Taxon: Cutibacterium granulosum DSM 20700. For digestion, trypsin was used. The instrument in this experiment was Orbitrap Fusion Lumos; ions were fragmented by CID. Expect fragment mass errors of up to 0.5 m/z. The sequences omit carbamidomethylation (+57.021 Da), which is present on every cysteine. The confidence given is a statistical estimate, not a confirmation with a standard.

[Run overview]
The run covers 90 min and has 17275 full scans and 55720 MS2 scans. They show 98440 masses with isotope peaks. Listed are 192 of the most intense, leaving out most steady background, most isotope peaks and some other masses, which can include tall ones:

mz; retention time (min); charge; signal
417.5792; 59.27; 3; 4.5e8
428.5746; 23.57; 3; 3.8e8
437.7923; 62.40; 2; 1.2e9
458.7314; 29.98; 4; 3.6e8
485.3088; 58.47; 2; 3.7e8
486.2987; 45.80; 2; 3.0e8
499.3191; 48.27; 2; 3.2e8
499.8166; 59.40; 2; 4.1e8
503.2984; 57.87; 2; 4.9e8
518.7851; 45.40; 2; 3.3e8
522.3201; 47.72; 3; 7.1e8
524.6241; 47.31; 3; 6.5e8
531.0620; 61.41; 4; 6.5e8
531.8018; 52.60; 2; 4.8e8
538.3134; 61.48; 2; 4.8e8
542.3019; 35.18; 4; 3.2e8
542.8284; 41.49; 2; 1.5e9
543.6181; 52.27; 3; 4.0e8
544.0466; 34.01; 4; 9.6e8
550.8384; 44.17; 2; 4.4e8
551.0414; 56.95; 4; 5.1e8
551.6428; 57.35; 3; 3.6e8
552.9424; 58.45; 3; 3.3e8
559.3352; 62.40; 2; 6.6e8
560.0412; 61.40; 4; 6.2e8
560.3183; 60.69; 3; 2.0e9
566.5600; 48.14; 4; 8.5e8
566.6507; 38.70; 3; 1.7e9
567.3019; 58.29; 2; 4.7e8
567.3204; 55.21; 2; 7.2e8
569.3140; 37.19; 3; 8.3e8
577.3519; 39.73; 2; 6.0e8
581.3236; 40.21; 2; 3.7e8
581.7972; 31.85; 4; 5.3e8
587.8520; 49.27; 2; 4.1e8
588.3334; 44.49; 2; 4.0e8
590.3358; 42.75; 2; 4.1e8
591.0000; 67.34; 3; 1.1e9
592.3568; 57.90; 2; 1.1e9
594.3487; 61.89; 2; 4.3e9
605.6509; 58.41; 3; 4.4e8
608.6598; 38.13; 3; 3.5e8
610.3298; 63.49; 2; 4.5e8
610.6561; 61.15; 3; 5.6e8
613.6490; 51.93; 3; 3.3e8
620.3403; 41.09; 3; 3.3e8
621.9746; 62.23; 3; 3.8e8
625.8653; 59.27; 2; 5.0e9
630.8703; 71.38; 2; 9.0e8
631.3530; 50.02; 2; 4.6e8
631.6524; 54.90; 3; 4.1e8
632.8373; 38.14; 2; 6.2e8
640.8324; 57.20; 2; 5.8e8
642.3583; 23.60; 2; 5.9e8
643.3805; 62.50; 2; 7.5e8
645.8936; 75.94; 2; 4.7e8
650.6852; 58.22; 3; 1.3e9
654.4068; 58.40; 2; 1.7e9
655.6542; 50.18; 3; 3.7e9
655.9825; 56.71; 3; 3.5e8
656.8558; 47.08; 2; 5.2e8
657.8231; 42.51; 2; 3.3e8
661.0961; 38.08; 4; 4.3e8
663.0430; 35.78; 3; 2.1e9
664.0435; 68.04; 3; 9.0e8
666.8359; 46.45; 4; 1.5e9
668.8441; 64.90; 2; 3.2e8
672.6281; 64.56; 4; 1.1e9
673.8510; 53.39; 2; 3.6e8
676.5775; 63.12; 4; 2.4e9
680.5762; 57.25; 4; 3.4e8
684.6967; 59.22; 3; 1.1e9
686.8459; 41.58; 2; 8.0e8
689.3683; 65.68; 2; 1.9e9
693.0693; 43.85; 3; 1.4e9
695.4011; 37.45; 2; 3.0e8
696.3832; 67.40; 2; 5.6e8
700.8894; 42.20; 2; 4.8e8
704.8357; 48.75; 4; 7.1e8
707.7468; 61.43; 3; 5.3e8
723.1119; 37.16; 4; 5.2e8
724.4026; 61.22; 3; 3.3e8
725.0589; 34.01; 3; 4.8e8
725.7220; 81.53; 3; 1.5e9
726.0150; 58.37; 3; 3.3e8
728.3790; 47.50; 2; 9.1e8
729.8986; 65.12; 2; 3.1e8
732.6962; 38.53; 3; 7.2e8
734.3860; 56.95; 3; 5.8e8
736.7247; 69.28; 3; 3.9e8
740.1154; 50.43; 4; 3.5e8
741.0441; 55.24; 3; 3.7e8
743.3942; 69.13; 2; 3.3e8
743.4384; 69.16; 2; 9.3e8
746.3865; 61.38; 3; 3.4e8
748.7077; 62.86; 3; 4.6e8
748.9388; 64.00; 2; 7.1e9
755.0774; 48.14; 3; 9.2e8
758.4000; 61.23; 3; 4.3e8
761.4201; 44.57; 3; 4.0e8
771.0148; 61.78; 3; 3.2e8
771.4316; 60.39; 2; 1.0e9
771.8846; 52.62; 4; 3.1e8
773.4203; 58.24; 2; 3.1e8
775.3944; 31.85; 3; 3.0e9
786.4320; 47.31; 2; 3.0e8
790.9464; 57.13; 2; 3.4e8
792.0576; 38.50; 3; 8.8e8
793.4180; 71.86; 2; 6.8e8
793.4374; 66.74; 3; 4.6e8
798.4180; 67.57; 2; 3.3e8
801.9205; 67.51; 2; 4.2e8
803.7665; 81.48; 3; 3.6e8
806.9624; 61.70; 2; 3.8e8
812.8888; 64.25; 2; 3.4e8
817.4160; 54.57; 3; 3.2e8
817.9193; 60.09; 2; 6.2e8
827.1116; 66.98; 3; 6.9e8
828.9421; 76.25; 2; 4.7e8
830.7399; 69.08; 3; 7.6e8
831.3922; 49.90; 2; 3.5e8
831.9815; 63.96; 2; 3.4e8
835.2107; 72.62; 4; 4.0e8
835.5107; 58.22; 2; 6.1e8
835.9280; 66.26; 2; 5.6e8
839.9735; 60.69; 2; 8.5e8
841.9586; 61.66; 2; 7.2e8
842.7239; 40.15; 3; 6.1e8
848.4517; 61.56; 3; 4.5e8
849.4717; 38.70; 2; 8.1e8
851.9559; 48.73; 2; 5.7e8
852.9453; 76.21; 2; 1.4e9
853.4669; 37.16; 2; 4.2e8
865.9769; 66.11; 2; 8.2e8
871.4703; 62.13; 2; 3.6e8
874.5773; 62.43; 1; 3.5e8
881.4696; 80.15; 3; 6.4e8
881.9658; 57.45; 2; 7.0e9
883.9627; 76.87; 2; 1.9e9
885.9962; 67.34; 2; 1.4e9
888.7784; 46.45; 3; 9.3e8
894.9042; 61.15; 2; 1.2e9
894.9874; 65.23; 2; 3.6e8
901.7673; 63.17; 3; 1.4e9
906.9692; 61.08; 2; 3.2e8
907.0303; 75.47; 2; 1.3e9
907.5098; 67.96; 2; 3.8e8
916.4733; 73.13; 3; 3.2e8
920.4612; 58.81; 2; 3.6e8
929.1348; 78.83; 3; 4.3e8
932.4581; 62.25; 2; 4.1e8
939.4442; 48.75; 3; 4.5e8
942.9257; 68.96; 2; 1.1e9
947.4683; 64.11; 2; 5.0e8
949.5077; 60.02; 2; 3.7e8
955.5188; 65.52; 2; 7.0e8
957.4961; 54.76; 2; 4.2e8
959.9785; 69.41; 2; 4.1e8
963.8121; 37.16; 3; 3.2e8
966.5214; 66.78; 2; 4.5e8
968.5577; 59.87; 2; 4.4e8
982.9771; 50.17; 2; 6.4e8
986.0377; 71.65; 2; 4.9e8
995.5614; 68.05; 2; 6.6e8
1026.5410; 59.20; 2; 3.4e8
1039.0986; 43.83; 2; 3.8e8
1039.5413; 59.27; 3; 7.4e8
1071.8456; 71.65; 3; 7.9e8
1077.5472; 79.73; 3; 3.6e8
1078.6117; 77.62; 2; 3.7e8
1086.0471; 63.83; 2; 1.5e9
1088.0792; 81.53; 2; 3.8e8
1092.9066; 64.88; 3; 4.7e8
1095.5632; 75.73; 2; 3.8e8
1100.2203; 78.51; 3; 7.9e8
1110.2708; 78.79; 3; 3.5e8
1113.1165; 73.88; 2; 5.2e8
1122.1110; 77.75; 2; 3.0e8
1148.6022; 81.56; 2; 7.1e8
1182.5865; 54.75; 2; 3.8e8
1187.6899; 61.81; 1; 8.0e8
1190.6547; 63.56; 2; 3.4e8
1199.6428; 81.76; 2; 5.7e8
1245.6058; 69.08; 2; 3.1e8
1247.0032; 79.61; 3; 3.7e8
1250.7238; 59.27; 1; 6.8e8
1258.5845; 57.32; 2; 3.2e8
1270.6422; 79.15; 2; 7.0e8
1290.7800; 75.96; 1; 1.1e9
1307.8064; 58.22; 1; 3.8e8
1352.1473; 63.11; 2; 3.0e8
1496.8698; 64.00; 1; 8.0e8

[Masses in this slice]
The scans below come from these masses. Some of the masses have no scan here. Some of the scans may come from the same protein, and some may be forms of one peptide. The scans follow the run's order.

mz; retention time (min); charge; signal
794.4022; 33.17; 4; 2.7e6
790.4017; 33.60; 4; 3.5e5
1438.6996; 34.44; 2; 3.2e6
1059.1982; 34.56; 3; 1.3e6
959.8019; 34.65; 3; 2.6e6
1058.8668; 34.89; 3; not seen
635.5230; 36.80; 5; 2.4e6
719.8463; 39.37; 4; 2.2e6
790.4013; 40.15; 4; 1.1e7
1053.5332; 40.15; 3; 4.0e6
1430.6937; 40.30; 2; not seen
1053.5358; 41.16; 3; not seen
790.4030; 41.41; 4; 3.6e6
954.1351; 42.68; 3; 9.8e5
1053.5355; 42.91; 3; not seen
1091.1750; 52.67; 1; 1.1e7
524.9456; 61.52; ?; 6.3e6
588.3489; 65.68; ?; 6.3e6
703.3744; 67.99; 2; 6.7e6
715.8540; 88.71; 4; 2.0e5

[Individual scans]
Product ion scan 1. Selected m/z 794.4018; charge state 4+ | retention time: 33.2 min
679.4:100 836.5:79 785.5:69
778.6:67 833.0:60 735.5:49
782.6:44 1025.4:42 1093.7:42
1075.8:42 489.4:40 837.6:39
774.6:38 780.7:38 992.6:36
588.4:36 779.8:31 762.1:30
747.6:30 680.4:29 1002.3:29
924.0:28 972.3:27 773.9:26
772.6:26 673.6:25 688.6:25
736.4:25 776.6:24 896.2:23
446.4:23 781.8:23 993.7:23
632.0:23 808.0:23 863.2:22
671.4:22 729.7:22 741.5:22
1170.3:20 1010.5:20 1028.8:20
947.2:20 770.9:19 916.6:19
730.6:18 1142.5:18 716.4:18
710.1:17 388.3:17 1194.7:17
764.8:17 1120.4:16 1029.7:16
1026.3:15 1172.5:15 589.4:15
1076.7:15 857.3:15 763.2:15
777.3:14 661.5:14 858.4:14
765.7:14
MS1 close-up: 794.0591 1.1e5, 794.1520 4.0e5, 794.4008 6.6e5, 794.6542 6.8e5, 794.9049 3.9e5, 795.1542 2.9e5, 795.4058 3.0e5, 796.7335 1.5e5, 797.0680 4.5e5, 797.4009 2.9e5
Fragment matches:
388.3  y3 +LQK
489.4  y4 +T
588.4  y5 +V
735.5  y6 +M[Oxidation]
836.5  y7 +T
992.6  y9 +GV
1093.7  y10 +T
1194.7  y11 +T
710.1  y13^2 +HS
833.0  y22^3
679.4  b6
776.6  b7 +P
446.4  b8^2 +D
1170.3  b21^2
780.7  b21^3
589.4  y5 iso1
680.4  b6 iso1
736.4  y6 iso1
837.6  y7 iso1
993.7  y9 iso1
Peptide call: GIKENHPDVQIN[Deamidated]LHCHSTTGVTM[Oxidation]VTLQK 35%; else GIKENHPDVQINLHCHSTTGVTM[Oxidation]VTLQK picked at isotope +1 35%; else GIKENHPDVQ[Deamidated]INLHCHSTTGVTM[Oxidation]VTLQK 15%; else GIKEN[Deamidated]HPDVQINLHCHSTTGVTM[Oxidation]VTLQK 5%

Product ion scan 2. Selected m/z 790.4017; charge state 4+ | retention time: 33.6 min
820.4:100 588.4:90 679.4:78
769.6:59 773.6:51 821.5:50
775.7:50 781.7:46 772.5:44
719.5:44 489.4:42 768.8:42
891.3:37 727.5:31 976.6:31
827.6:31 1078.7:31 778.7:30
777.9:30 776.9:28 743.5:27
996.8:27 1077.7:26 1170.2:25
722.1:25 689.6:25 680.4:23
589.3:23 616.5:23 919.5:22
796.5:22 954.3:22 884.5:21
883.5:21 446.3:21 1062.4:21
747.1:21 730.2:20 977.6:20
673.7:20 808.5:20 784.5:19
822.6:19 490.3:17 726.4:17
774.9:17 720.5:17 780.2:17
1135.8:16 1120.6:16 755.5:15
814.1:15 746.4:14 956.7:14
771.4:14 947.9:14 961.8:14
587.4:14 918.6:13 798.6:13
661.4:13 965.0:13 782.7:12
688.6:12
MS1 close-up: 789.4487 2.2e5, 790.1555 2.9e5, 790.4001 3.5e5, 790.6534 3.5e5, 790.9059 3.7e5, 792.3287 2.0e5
Fragment matches:
489.4  y4
588.4  y5 +V
719.5  y6 +M
820.4  y7 +T
919.5  y8 +V
976.6  y9 +G
1077.7  y10 +T
781.7  y14^2
827.6  y22^3
679.4  b6
446.3  b8^2 +PD
616.5  b11^2 +VQI
1120.6  b20^2
1170.2  b21^2 +V
661.4  b6-H2O or b17^3
490.3  y4 iso1
589.3  y5 iso1
680.4  b6 iso1
720.5  y6 iso1
821.5  y7 iso1
977.6  y9 iso1
Peptide call: GIKENHPDVQIN[Deamidated]LHCHSTTGVTMVTLQK 55%; else GIKENHPDVQ[Deamidated]INLHCHSTTGVTMVTLQK 30%

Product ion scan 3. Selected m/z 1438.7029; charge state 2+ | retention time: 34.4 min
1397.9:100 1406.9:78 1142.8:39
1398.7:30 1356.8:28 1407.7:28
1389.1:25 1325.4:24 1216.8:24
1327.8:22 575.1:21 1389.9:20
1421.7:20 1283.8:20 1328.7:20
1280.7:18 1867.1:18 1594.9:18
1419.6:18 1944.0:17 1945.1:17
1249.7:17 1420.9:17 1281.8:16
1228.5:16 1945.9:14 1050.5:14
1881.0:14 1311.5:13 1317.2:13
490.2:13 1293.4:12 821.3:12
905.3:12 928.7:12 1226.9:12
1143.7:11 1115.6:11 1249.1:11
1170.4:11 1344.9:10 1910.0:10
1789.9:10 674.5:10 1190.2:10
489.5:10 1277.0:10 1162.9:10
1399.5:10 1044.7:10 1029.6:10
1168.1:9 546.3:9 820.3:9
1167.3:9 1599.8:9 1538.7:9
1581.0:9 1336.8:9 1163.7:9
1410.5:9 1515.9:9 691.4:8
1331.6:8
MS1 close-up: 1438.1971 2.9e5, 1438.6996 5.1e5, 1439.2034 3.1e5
Fragment matches:
489.5  y4
820.3  b7
1594.9  b13
575.1  b5-H2O
674.5  b6-H2O
1029.6  b9-H2O
1280.7  b11-NH3
Peptide call: ENHPDVQINLHCHSTTGVTM[Oxidation]VTLQK picked at isotope +1 20%; else ENHPDVQIN[Deamidated]LHCHSTTGVTM[Oxidation]VTLQK 15%; else ENHPDVQINLHCHSTTGVTM[Oxidation]VTLQ[Deamidated]K 10%

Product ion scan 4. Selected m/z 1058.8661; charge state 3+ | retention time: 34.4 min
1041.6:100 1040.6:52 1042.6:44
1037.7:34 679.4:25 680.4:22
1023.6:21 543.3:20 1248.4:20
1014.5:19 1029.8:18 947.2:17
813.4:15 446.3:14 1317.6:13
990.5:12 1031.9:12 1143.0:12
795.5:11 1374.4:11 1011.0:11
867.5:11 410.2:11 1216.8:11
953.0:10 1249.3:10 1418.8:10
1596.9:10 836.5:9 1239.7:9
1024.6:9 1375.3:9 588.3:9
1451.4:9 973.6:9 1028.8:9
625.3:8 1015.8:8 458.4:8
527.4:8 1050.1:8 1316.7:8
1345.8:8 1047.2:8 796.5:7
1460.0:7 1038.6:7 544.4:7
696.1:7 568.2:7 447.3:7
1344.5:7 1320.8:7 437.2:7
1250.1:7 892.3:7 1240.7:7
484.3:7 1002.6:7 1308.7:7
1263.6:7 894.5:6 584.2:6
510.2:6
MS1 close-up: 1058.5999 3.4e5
Fragment matches:
588.3  y5
836.5  y7 +TM[Oxidation]
1418.8  y13
1028.8  y18^2
1248.4  y22^2
1316.7  y23^2 +H
1374.4  y24^2 +N[Deamidated]
543.3  b5
892.3  b8 +HPD
1596.9  b14
1041.6  b18^2
1263.6  y12-H2O
410.2  b4-H2O
973.6  b9-H2O
544.4  b5 iso1
Peptide call: GIKEN[Deamidated]HPDVQINLHCHSTTGVTM[Oxidation]VTLQK 40%; else GIKENHPDVQINLHCHSTTGVTM[Oxidation]VTLQK picked at isotope +1 25%; else GIKENHPDVQIN[Deamidated]LHCHSTTGVTM[Oxidation]VTLQK 10%; else GIKENHPDVQ[Deamidated]INLHCHSTTGVTM[Oxidation]VTLQK 5%

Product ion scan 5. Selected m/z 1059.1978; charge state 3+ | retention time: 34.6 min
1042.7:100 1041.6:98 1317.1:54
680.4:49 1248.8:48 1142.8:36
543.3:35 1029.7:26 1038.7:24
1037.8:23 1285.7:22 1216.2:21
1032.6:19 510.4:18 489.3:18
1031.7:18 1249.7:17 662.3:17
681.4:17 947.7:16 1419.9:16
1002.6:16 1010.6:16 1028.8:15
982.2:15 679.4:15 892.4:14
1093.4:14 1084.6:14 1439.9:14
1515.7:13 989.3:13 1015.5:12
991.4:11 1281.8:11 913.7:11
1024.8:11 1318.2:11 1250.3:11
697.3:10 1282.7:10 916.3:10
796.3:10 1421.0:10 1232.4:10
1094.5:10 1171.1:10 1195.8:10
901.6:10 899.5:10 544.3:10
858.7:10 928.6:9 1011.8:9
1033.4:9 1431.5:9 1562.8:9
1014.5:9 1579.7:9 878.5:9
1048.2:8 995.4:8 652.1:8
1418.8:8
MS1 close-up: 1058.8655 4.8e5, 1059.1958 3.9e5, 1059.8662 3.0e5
Fragment matches:
1195.8  y11
1419.9  y13 +HS
1579.7  y14 +C
1093.4  y19^2
1142.8  y20^2 +V
1248.8  y22^2 +PD
1317.1  y23^2 +H
543.3  b5
680.4  b6 +H
892.4  b8 +PD
947.7  b16^2
1041.6  b18^2 +ST
1515.7  b27^2
662.3  b6-H2O
982.2  b17-H2O^2
1032.6  b18-H2O^2
991.4  b9 or b17^2
544.3  b5 iso1
681.4  b6 iso1
1421.0  y13 iso1
Peptide call: GIKEN[Deamidated]HPDVQINLHCHSTTGVTM[Oxidation]VTLQ[Deamidated]K 45%; else GIKENHPDVQINLHCHSTTGVTM[Oxidation]VTLQ[Deamidated]K picked at isotope +1 25%

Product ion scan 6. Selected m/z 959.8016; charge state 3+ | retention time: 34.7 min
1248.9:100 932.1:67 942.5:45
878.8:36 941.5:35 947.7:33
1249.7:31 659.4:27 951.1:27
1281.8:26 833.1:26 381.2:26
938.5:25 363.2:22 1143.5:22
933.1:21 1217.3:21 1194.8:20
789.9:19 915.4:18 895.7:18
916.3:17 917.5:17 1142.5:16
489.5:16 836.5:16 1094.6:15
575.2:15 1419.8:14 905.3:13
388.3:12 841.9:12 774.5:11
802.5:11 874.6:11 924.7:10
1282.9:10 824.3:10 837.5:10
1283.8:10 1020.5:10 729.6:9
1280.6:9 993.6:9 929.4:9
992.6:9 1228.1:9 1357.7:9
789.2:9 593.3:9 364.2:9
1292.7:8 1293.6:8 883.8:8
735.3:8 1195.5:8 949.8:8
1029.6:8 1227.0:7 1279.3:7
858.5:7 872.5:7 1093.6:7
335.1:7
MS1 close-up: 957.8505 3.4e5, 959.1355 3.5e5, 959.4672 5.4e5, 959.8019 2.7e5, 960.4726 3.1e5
Fragment matches:
388.3  y3 +LQK
489.5  y4 +T
735.3  y6 +M[Oxidation]V
836.5  y7 +T
992.6  y9 +GV
1093.6  y10 +T
1194.8  y11 +T
1281.8  y12 +S
789.9  y14^2 +CH
858.5  y15^2 +H
381.2  b3 +ENH
593.3  b5 +PD
729.6  b12^2
942.5  b16^2
1020.5  b18^2 +GV
363.2  b3-H2O
575.2  b5-H2O
802.5  b7-H2O
1029.6  b9-H2O
1143.5  b10-NH3
1280.6  b11-NH3
915.4  b8-H2O or y16^2
1142.5  y20^2 or b10-H2O
837.5  y7 iso1
1282.9  y12 iso1
Peptide call: ENHPDVQINLHCHSTTGVTM[Oxidation]VTLQK picked at isotope +2 55%; else ENHPDVQIN[Deamidated]LHCHSTTGVTM[Oxidation]VTLQK picked at isotope +1 40%

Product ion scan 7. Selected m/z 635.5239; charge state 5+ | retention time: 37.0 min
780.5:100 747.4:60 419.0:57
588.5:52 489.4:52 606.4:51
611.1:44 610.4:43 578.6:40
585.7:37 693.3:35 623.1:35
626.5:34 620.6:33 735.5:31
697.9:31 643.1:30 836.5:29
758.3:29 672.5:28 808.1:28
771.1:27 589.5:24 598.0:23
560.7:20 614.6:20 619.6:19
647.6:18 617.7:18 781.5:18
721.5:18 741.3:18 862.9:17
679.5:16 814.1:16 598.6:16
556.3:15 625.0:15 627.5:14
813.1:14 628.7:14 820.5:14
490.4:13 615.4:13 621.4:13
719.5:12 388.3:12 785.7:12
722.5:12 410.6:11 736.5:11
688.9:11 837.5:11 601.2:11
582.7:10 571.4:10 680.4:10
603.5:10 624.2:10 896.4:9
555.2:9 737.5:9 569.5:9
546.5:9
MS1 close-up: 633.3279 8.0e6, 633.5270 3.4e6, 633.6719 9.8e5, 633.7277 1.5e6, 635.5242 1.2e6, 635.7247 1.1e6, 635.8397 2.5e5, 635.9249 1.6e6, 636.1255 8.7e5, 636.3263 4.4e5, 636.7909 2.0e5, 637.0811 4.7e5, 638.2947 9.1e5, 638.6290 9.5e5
Fragment matches:
388.3  y3 +LQK
489.4  y4 +T
588.5  y5 +V
735.5  y6 +M[Oxidation]
836.5  y7 +T
419.0  y7^2
610.4  y16^3
679.5  b6
747.4  b20^3
780.5  b21^3 +V
490.4  y4 iso1
589.5  y5 iso1
736.5  y6 iso1
837.5  y7 iso1
Peptide call: GIKENHPDVQINLHCHSTTGVTM[Oxidation]VTLQK 90%

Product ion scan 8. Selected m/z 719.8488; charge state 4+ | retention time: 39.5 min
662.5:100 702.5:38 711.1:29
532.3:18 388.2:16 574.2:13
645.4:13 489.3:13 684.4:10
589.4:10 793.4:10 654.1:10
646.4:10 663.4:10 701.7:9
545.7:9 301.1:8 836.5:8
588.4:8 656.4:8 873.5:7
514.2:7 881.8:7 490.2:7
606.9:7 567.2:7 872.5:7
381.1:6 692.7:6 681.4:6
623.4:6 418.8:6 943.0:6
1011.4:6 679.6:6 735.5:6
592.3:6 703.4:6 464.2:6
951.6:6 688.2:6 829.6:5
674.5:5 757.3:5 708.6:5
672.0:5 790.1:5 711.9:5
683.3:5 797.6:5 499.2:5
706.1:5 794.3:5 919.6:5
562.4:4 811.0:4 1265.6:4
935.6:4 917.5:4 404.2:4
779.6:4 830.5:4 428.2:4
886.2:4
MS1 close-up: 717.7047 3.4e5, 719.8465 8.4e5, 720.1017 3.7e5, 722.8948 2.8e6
Relative to scan 7, this peptide measures about 297.22 Da lighter. The peaks in common include scan 7's y3, y4, y5, y6 and y7.
Fragment matches:
388.2  y3 +LQK
489.3  y4 +T
588.4  y5 +V
735.5  y6 +M[Oxidation]
836.5  y7 +T
935.6  y8 +V
381.1  b3 +ENH
943.0  b16^2
917.5  y8-H2O
Peptide call: ENHPDVQIN[Deamidated]LHCHSTTGVTM[Oxidation]VTLQK 50%; else ENHPDVQ[Deamidated]INLHCHSTTGVTM[Oxidation]VTLQK 20%

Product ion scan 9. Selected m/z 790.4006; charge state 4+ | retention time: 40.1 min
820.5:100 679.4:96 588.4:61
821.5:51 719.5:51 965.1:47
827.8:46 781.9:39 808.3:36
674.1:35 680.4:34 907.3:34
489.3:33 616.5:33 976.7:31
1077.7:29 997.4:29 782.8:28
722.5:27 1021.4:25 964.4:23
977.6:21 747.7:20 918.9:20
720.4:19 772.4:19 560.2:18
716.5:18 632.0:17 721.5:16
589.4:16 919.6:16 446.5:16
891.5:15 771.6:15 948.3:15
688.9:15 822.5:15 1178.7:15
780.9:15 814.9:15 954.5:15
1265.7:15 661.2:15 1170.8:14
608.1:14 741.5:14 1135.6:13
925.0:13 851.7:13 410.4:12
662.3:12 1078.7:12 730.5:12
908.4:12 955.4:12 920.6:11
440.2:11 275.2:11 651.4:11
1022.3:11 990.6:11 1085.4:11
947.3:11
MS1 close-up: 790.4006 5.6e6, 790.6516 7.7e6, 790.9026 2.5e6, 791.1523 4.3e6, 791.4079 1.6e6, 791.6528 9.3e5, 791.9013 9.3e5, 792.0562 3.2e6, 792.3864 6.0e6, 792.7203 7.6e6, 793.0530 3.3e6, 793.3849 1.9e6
Against scan 7, this peptide measures about 15.01 Da lighter. Recurring here: scan 7's b6, b20^3, y4 and y5.
Fragment matches:
275.2  y2 +QK
489.3  y4 +TL
588.4  y5 +V
719.5  y6 +M
820.5  y7 +T
919.6  y8 +V
976.7  y9 +G
1077.7  y10 +T
1178.7  y11 +T
1265.7  y12 +S
781.9  y14^2 +CH
907.3  y16^2 +LH
964.4  y17^2 +N[Deamidated]
1021.4  y18^2 +I
1085.4  y19^2 +Q
827.8  y22^3 +PDV
954.5  y25^3 +ENH
679.4  b6
891.5  b8 +PD
446.5  b8^2
990.6  b9 +V
616.5  b11^2 +QI
674.1  b12^2 +N[Deamidated]
730.5  b13^2 +L
747.7  b20^3
651.4  a6
589.4  y5 iso1
680.4  b6 iso1
720.4  y6 iso1
821.5  y7 iso1
920.6  y8 iso1
977.6  y9 iso1
1078.7  y10 iso1
Peptide call: GIKENHPDVQIN[Deamidated]LHCHSTTGVTMVTLQK 80%; else GIKENHPDVQ[Deamidated]INLHCHSTTGVTMVTLQK 15%

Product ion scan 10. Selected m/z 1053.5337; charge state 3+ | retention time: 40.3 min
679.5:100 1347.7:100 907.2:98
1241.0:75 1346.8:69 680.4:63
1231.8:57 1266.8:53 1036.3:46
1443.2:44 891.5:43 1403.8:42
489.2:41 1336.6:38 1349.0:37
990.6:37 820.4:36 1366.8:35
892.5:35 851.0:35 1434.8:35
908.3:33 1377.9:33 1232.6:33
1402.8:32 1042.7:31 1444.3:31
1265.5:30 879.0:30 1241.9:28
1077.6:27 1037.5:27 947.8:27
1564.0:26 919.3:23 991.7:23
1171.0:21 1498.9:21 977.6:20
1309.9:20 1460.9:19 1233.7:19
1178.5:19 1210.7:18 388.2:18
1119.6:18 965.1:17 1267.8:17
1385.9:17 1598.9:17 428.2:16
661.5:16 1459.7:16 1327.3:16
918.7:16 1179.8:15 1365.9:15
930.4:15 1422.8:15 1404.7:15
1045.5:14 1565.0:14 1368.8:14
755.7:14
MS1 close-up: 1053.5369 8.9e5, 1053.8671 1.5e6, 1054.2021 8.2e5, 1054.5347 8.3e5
Against scan 7, the neutral mass is about 15.00 Da lighter. The peaks in common include that scan's b6, y3 and y4.
Fragment matches:
388.2  y3 +LQK
489.2  y4 +T
820.4  y7 +TMV
919.3  y8 +V
1077.6  y10 +TG
1178.5  y11 +T
1265.5  y12 +S
1402.8  y13 +H
907.2  y16^2 +LHC
1241.0  y22^2
428.2  b4
679.5  b6 +NH
891.5  b8 +PD
990.6  b9 +V
1119.6  b10 +Q[Deamidated]
1346.8  b12 +IN
1459.7  b13 +L
879.0  b15^2 +HC
947.8  b16^2 +H
661.5  b6-H2O or b17^3
991.7  b9 iso1
Peptide call: GIKENHPDVQ[Deamidated]INLHCHSTTGVTMVTLQK 50%; else GIKENHPDVQIN[Deamidated]LHCHSTTGVTMVTLQK 35%; else GIKEN[Deamidated]HPDVQINLHCHSTTGVTMVTLQK 5%

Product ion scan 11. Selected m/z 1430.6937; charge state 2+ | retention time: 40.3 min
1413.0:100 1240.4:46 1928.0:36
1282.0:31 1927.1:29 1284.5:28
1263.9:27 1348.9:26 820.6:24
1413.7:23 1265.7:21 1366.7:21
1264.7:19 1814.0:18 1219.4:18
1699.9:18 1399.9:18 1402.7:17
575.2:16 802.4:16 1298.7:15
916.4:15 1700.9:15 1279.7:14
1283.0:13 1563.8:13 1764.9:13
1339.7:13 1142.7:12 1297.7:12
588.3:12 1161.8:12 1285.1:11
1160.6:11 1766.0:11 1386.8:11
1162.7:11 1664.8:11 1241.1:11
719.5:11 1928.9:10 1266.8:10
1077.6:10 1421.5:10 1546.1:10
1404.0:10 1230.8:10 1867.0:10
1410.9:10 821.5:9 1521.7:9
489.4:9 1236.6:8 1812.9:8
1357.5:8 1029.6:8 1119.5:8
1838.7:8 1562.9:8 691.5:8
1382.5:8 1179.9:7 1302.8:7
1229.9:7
Fragment matches:
489.4  y4
588.3  y5 +V
719.5  y6 +M
820.6  y7 +T
1077.6  y10 +TGV
1265.7  y12 +ST
1402.7  y13 +H
1562.9  y14 +C
1699.9  y15 +H
1812.9  y16 +L
1927.1  y17 +N
1240.4  y22^2
1298.7  b11
575.2  b5-H2O
916.4  b8-H2O
1664.8  b14-H2O
1266.8  y12 iso1
1700.9  y15 iso1
1928.0  y17 iso1
Peptide call: ENHPDVQ[Deamidated]INLHCHSTTGVTMVTLQK 25%; else ENHPDVQINLHCHSTTGVTMVTLQK picked at isotope +1 25%; else EN[Deamidated]HPDVQINLHCHSTTGVTMVTLQK 25%; else ENHPDVQINLHCHSTTGVTMVTLQ[Deamidated]K 5%

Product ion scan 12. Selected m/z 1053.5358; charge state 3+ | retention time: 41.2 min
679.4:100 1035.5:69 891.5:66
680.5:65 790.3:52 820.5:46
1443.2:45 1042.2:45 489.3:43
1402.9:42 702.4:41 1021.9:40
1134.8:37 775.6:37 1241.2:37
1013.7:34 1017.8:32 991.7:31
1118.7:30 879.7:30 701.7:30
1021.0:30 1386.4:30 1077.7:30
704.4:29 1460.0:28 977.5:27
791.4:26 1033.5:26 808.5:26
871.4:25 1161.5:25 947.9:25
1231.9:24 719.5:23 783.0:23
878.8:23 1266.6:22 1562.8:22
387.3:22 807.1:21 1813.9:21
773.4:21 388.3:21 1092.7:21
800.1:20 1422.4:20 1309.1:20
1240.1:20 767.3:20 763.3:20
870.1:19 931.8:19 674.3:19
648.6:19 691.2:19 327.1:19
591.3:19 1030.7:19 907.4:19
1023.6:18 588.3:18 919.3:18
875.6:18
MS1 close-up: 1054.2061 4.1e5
Relative to scan 7, this peptide measures about 15.00 Da lighter. The peaks in common include that scan's b6, y3, y4 and y5.
Fragment matches:
388.3  y3 +LQK
489.3  y4 +T
588.3  y5 +V
719.5  y6 +M
820.5  y7 +T
1077.7  y10 +TGV
1402.9  y13 +HST
1562.8  y14 +C
907.4  y16^2 +LH
1021.0  y18^2 +IN[Deamidated]
1134.8  y20^2 +VQ
1309.1  y23^2 +HPD
679.4  b6
891.5  b8 +PD
1118.7  b10 +VQ
878.8  b15^2
947.9  b16^2 +H
1386.4  b25^2
870.1  b15-H2O^2
1231.9  y22-H2O^2 or b11
Peptide call: GIKENHPDVQIN[Deamidated]LHCHSTTGVTMVTLQK 75%; else GIKENHPDVQINLHCHSTTGVTMVTLQK picked at isotope +1 5%

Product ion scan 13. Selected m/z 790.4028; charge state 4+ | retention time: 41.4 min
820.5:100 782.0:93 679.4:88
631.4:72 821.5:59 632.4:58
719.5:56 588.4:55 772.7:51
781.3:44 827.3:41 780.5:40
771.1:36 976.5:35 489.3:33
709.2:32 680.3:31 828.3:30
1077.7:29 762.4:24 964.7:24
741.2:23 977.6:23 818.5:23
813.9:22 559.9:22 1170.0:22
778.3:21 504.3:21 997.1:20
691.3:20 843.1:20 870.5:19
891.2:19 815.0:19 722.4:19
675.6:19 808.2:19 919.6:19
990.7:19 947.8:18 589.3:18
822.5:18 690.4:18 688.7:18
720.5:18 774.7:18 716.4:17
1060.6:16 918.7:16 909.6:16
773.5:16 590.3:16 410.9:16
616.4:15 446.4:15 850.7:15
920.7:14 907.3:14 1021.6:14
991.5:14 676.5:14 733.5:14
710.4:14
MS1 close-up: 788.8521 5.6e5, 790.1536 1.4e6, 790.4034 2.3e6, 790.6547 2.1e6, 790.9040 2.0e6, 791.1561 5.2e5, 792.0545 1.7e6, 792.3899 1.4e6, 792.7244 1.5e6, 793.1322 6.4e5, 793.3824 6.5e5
Fragment matches:
489.3  y4
588.4  y5 +V
719.5  y6 +M
820.5  y7 +T
410.9  y7^2
919.6  y8 +V
976.5  y9 +G
1077.7  y10 +T
782.0  y14^2
850.7  y15^2 +H
907.3  y16^2 +L
827.3  y22^3
679.4  b6
446.4  b8^2 +PD
559.9  b10^2 +VQ
616.4  b11^2 +I
780.5  b21^3
1060.6  y10-NH3
589.3  y5 iso1
680.3  b6 iso1
720.5  y6 iso1
821.5  y7 iso1
977.6  y9 iso1
Peptide call: GIKENHPDVQINLHCHSTTGVTMVTLQK picked at isotope +1 45%; else GIKENHPDVQIN[Deamidated]LHCHSTTGVTMVTLQK 35%

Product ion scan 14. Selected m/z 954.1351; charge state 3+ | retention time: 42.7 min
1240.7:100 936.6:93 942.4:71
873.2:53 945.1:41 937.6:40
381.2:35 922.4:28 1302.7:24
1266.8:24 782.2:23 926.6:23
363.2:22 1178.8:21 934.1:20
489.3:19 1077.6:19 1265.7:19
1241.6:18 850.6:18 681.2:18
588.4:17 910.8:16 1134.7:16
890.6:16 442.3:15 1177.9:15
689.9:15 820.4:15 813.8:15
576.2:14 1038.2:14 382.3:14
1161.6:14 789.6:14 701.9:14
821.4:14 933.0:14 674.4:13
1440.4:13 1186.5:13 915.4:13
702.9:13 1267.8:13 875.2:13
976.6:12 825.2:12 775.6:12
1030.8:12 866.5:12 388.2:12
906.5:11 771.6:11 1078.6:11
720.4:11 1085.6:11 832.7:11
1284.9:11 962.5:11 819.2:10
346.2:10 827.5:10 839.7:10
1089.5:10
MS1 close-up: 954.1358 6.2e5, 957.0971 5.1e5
Fragment matches:
388.2  y3 +LQK
489.3  y4 +T
588.4  y5 +V
820.4  y7 +TM
976.6  y9 +GV
1077.6  y10 +T
1178.8  y11 +T
1265.7  y12 +S
701.9  y13^2 +H
782.2  y14^2 +C
850.6  y15^2 +H
1134.7  y20^2
1240.7  y22^2 +PD
873.2  y23^3 +H
381.2  b3 +ENH
1161.6  b10
942.4  b16^2
1186.5  b21^2
363.2  b3-H2O
576.2  b5-NH3
934.1  b16-H2O^2
962.5  b17-H2O^2
906.5  a8
1078.6  y10 iso1
Peptide call: ENHPDVQ[Deamidated]INLHCHSTTGVTMVTLQK 50%; else ENHPDVQIN[Deamidated]LHCHSTTGVTMVTLQK 45%

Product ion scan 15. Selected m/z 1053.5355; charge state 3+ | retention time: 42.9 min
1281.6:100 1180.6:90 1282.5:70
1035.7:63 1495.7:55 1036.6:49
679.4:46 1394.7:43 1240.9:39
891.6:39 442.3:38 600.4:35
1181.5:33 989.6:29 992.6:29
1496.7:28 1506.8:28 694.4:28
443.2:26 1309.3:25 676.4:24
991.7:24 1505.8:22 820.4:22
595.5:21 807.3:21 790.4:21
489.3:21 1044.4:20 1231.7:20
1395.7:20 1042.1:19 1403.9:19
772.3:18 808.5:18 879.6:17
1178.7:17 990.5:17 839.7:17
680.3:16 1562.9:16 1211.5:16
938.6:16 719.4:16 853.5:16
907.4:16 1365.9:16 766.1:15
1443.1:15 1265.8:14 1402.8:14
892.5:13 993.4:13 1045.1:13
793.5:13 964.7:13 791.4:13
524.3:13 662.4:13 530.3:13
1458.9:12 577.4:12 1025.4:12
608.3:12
Fragment matches:
489.3  y4
719.4  y6 +MV
820.4  y7 +T
1178.7  y11
1265.8  y12 +S
1402.8  y13 +H
1562.9  y14 +C
907.4  y16^2 +LH
964.7  y17^2 +N[Deamidated]
1240.9  y22^2
1309.3  y23^2 +H
679.4  b6
891.6  b8 +PD
1231.7  b11 +VQI
1443.1  b26^2
1506.8  b27^2 +Q
524.3  b5-H2O
662.4  b6-NH3
938.6  b16-H2O^2
680.3  b6 iso1
892.5  b8 iso1
Peptide call: GIKENHPDVQIN[Deamidated]LHCHSTTGVTMVTLQK 70%; else GIKENHPDVQ[Deamidated]INLHCHSTTGVTMVTLQK 5%; else GIKENHPDVQINLHCHSTTGVTMVTLQK picked at isotope +1 5%

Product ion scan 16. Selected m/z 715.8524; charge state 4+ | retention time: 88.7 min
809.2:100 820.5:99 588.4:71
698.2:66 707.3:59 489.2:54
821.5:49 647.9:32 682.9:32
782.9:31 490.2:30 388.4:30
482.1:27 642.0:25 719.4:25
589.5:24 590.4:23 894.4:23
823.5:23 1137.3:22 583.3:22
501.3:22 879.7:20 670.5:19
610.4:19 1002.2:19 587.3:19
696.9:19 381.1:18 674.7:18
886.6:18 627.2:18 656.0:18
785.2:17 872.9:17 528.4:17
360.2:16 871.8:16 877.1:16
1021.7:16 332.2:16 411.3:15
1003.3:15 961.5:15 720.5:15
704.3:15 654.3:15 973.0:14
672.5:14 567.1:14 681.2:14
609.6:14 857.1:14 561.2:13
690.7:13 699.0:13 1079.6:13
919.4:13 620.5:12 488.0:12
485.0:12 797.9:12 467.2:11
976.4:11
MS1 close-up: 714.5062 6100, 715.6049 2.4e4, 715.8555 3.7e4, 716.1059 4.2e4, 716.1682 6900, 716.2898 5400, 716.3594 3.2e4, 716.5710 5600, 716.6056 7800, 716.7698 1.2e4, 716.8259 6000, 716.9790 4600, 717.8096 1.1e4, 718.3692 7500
Fragment matches:
388.4  y3 +LQK
489.2  y4 +T
588.4  y5 +V
719.4  y6 +M
820.5  y7 +T
919.4  y8 +V
976.4  y9 +G
381.1  b3 +ENH
467.2  b8^2
797.9  b13^2
647.9  b17^3
589.5  y5 iso1
720.5  y6 iso1
821.5  y7 iso1
Peptide call: ENHPDVQINLHCHSTTGVTMVTLQK picked at isotope +1 70%; else ENHPDVQ[Deamidated]INLHCHSTTGVTMVTLQK 5%

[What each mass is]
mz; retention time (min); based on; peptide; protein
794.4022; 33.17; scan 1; GIKENHPDVQIN[Deamidated]LHCHSTTGVTM[Oxidation]VTLQK (modification uncertain); Oxaloacetate decarboxylase (U1FCV3)
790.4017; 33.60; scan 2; GIKENHPDVQIN[Deamidated]LHCHSTTGVTMVTLQK (site uncertain); Oxaloacetate decarboxylase (U1FCV3)
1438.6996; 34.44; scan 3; ENHPDVQINLHCHSTTGVTM[Oxidation]VTLQK picked at isotope +1 (only a guess); Oxaloacetate decarboxylase (U1FCV3), if the peptide is right
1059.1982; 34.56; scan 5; GIKEN[Deamidated]HPDVQINLHCHSTTGVTM[Oxidation]VTLQ[Deamidated]K (only a guess); Oxaloacetate decarboxylase (U1FCV3), if the peptide is right
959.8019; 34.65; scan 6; ENHPDVQINLHCHSTTGVTM[Oxidation]VTLQK picked at isotope +2 (uncertain); Oxaloacetate decarboxylase (U1FCV3)
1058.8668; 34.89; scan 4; GIKEN[Deamidated]HPDVQINLHCHSTTGVTM[Oxidation]VTLQK (modification uncertain); Oxaloacetate decarboxylase (U1FCV3)
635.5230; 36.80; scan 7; GIKENHPDVQINLHCHSTTGVTM[Oxidation]VTLQK; Oxaloacetate decarboxylase (U1FCV3)
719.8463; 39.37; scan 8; ENHPDVQIN[Deamidated]LHCHSTTGVTM[Oxidation]VTLQK (uncertain); Oxaloacetate decarboxylase (U1FCV3), if the peptide is right
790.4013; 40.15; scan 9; GIKENHPDVQIN[Deamidated]LHCHSTTGVTMVTLQK (site uncertain); Oxaloacetate decarboxylase (U1FCV3)
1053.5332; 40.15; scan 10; GIKENHPDVQ[Deamidated]INLHCHSTTGVTMVTLQK (site uncertain); Oxaloacetate decarboxylase (U1FCV3)
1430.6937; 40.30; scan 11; ENHPDVQ[Deamidated]INLHCHSTTGVTMVTLQK (only a guess); Oxaloacetate decarboxylase (U1FCV3), if the peptide is right
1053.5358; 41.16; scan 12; GIKENHPDVQIN[Deamidated]LHCHSTTGVTMVTLQK (uncertain); Oxaloacetate decarboxylase (U1FCV3), if the peptide is right
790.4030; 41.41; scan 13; GIKENHPDVQINLHCHSTTGVTMVTLQK picked at isotope +1 (only a guess); Oxaloacetate decarboxylase (U1FCV3), if the peptide is right
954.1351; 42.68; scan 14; ENHPDVQ[Deamidated]INLHCHSTTGVTMVTLQK (site uncertain); Oxaloacetate decarboxylase (U1FCV3)
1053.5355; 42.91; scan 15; GIKENHPDVQIN[Deamidated]LHCHSTTGVTMVTLQK (modification uncertain); Oxaloacetate decarboxylase (U1FCV3)
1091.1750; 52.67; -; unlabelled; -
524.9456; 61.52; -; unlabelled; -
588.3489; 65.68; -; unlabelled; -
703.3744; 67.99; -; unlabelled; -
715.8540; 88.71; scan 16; ENHPDVQINLHCHSTTGVTMVTLQK picked at isotope +1 (uncertain); Oxaloacetate decarboxylase (U1FCV3), if the peptide is right

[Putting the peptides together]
- Scans 1, 2, 4, 6, 7, 9, 10, 14 and 15: 2 peptides of Oxaloacetate decarboxylase (H641_04583, U1FCV3). These scans cover residues 193-220 of its 497 residues. Scans 3, 5, 8, 11, 12, 13 and 16 may belong here too.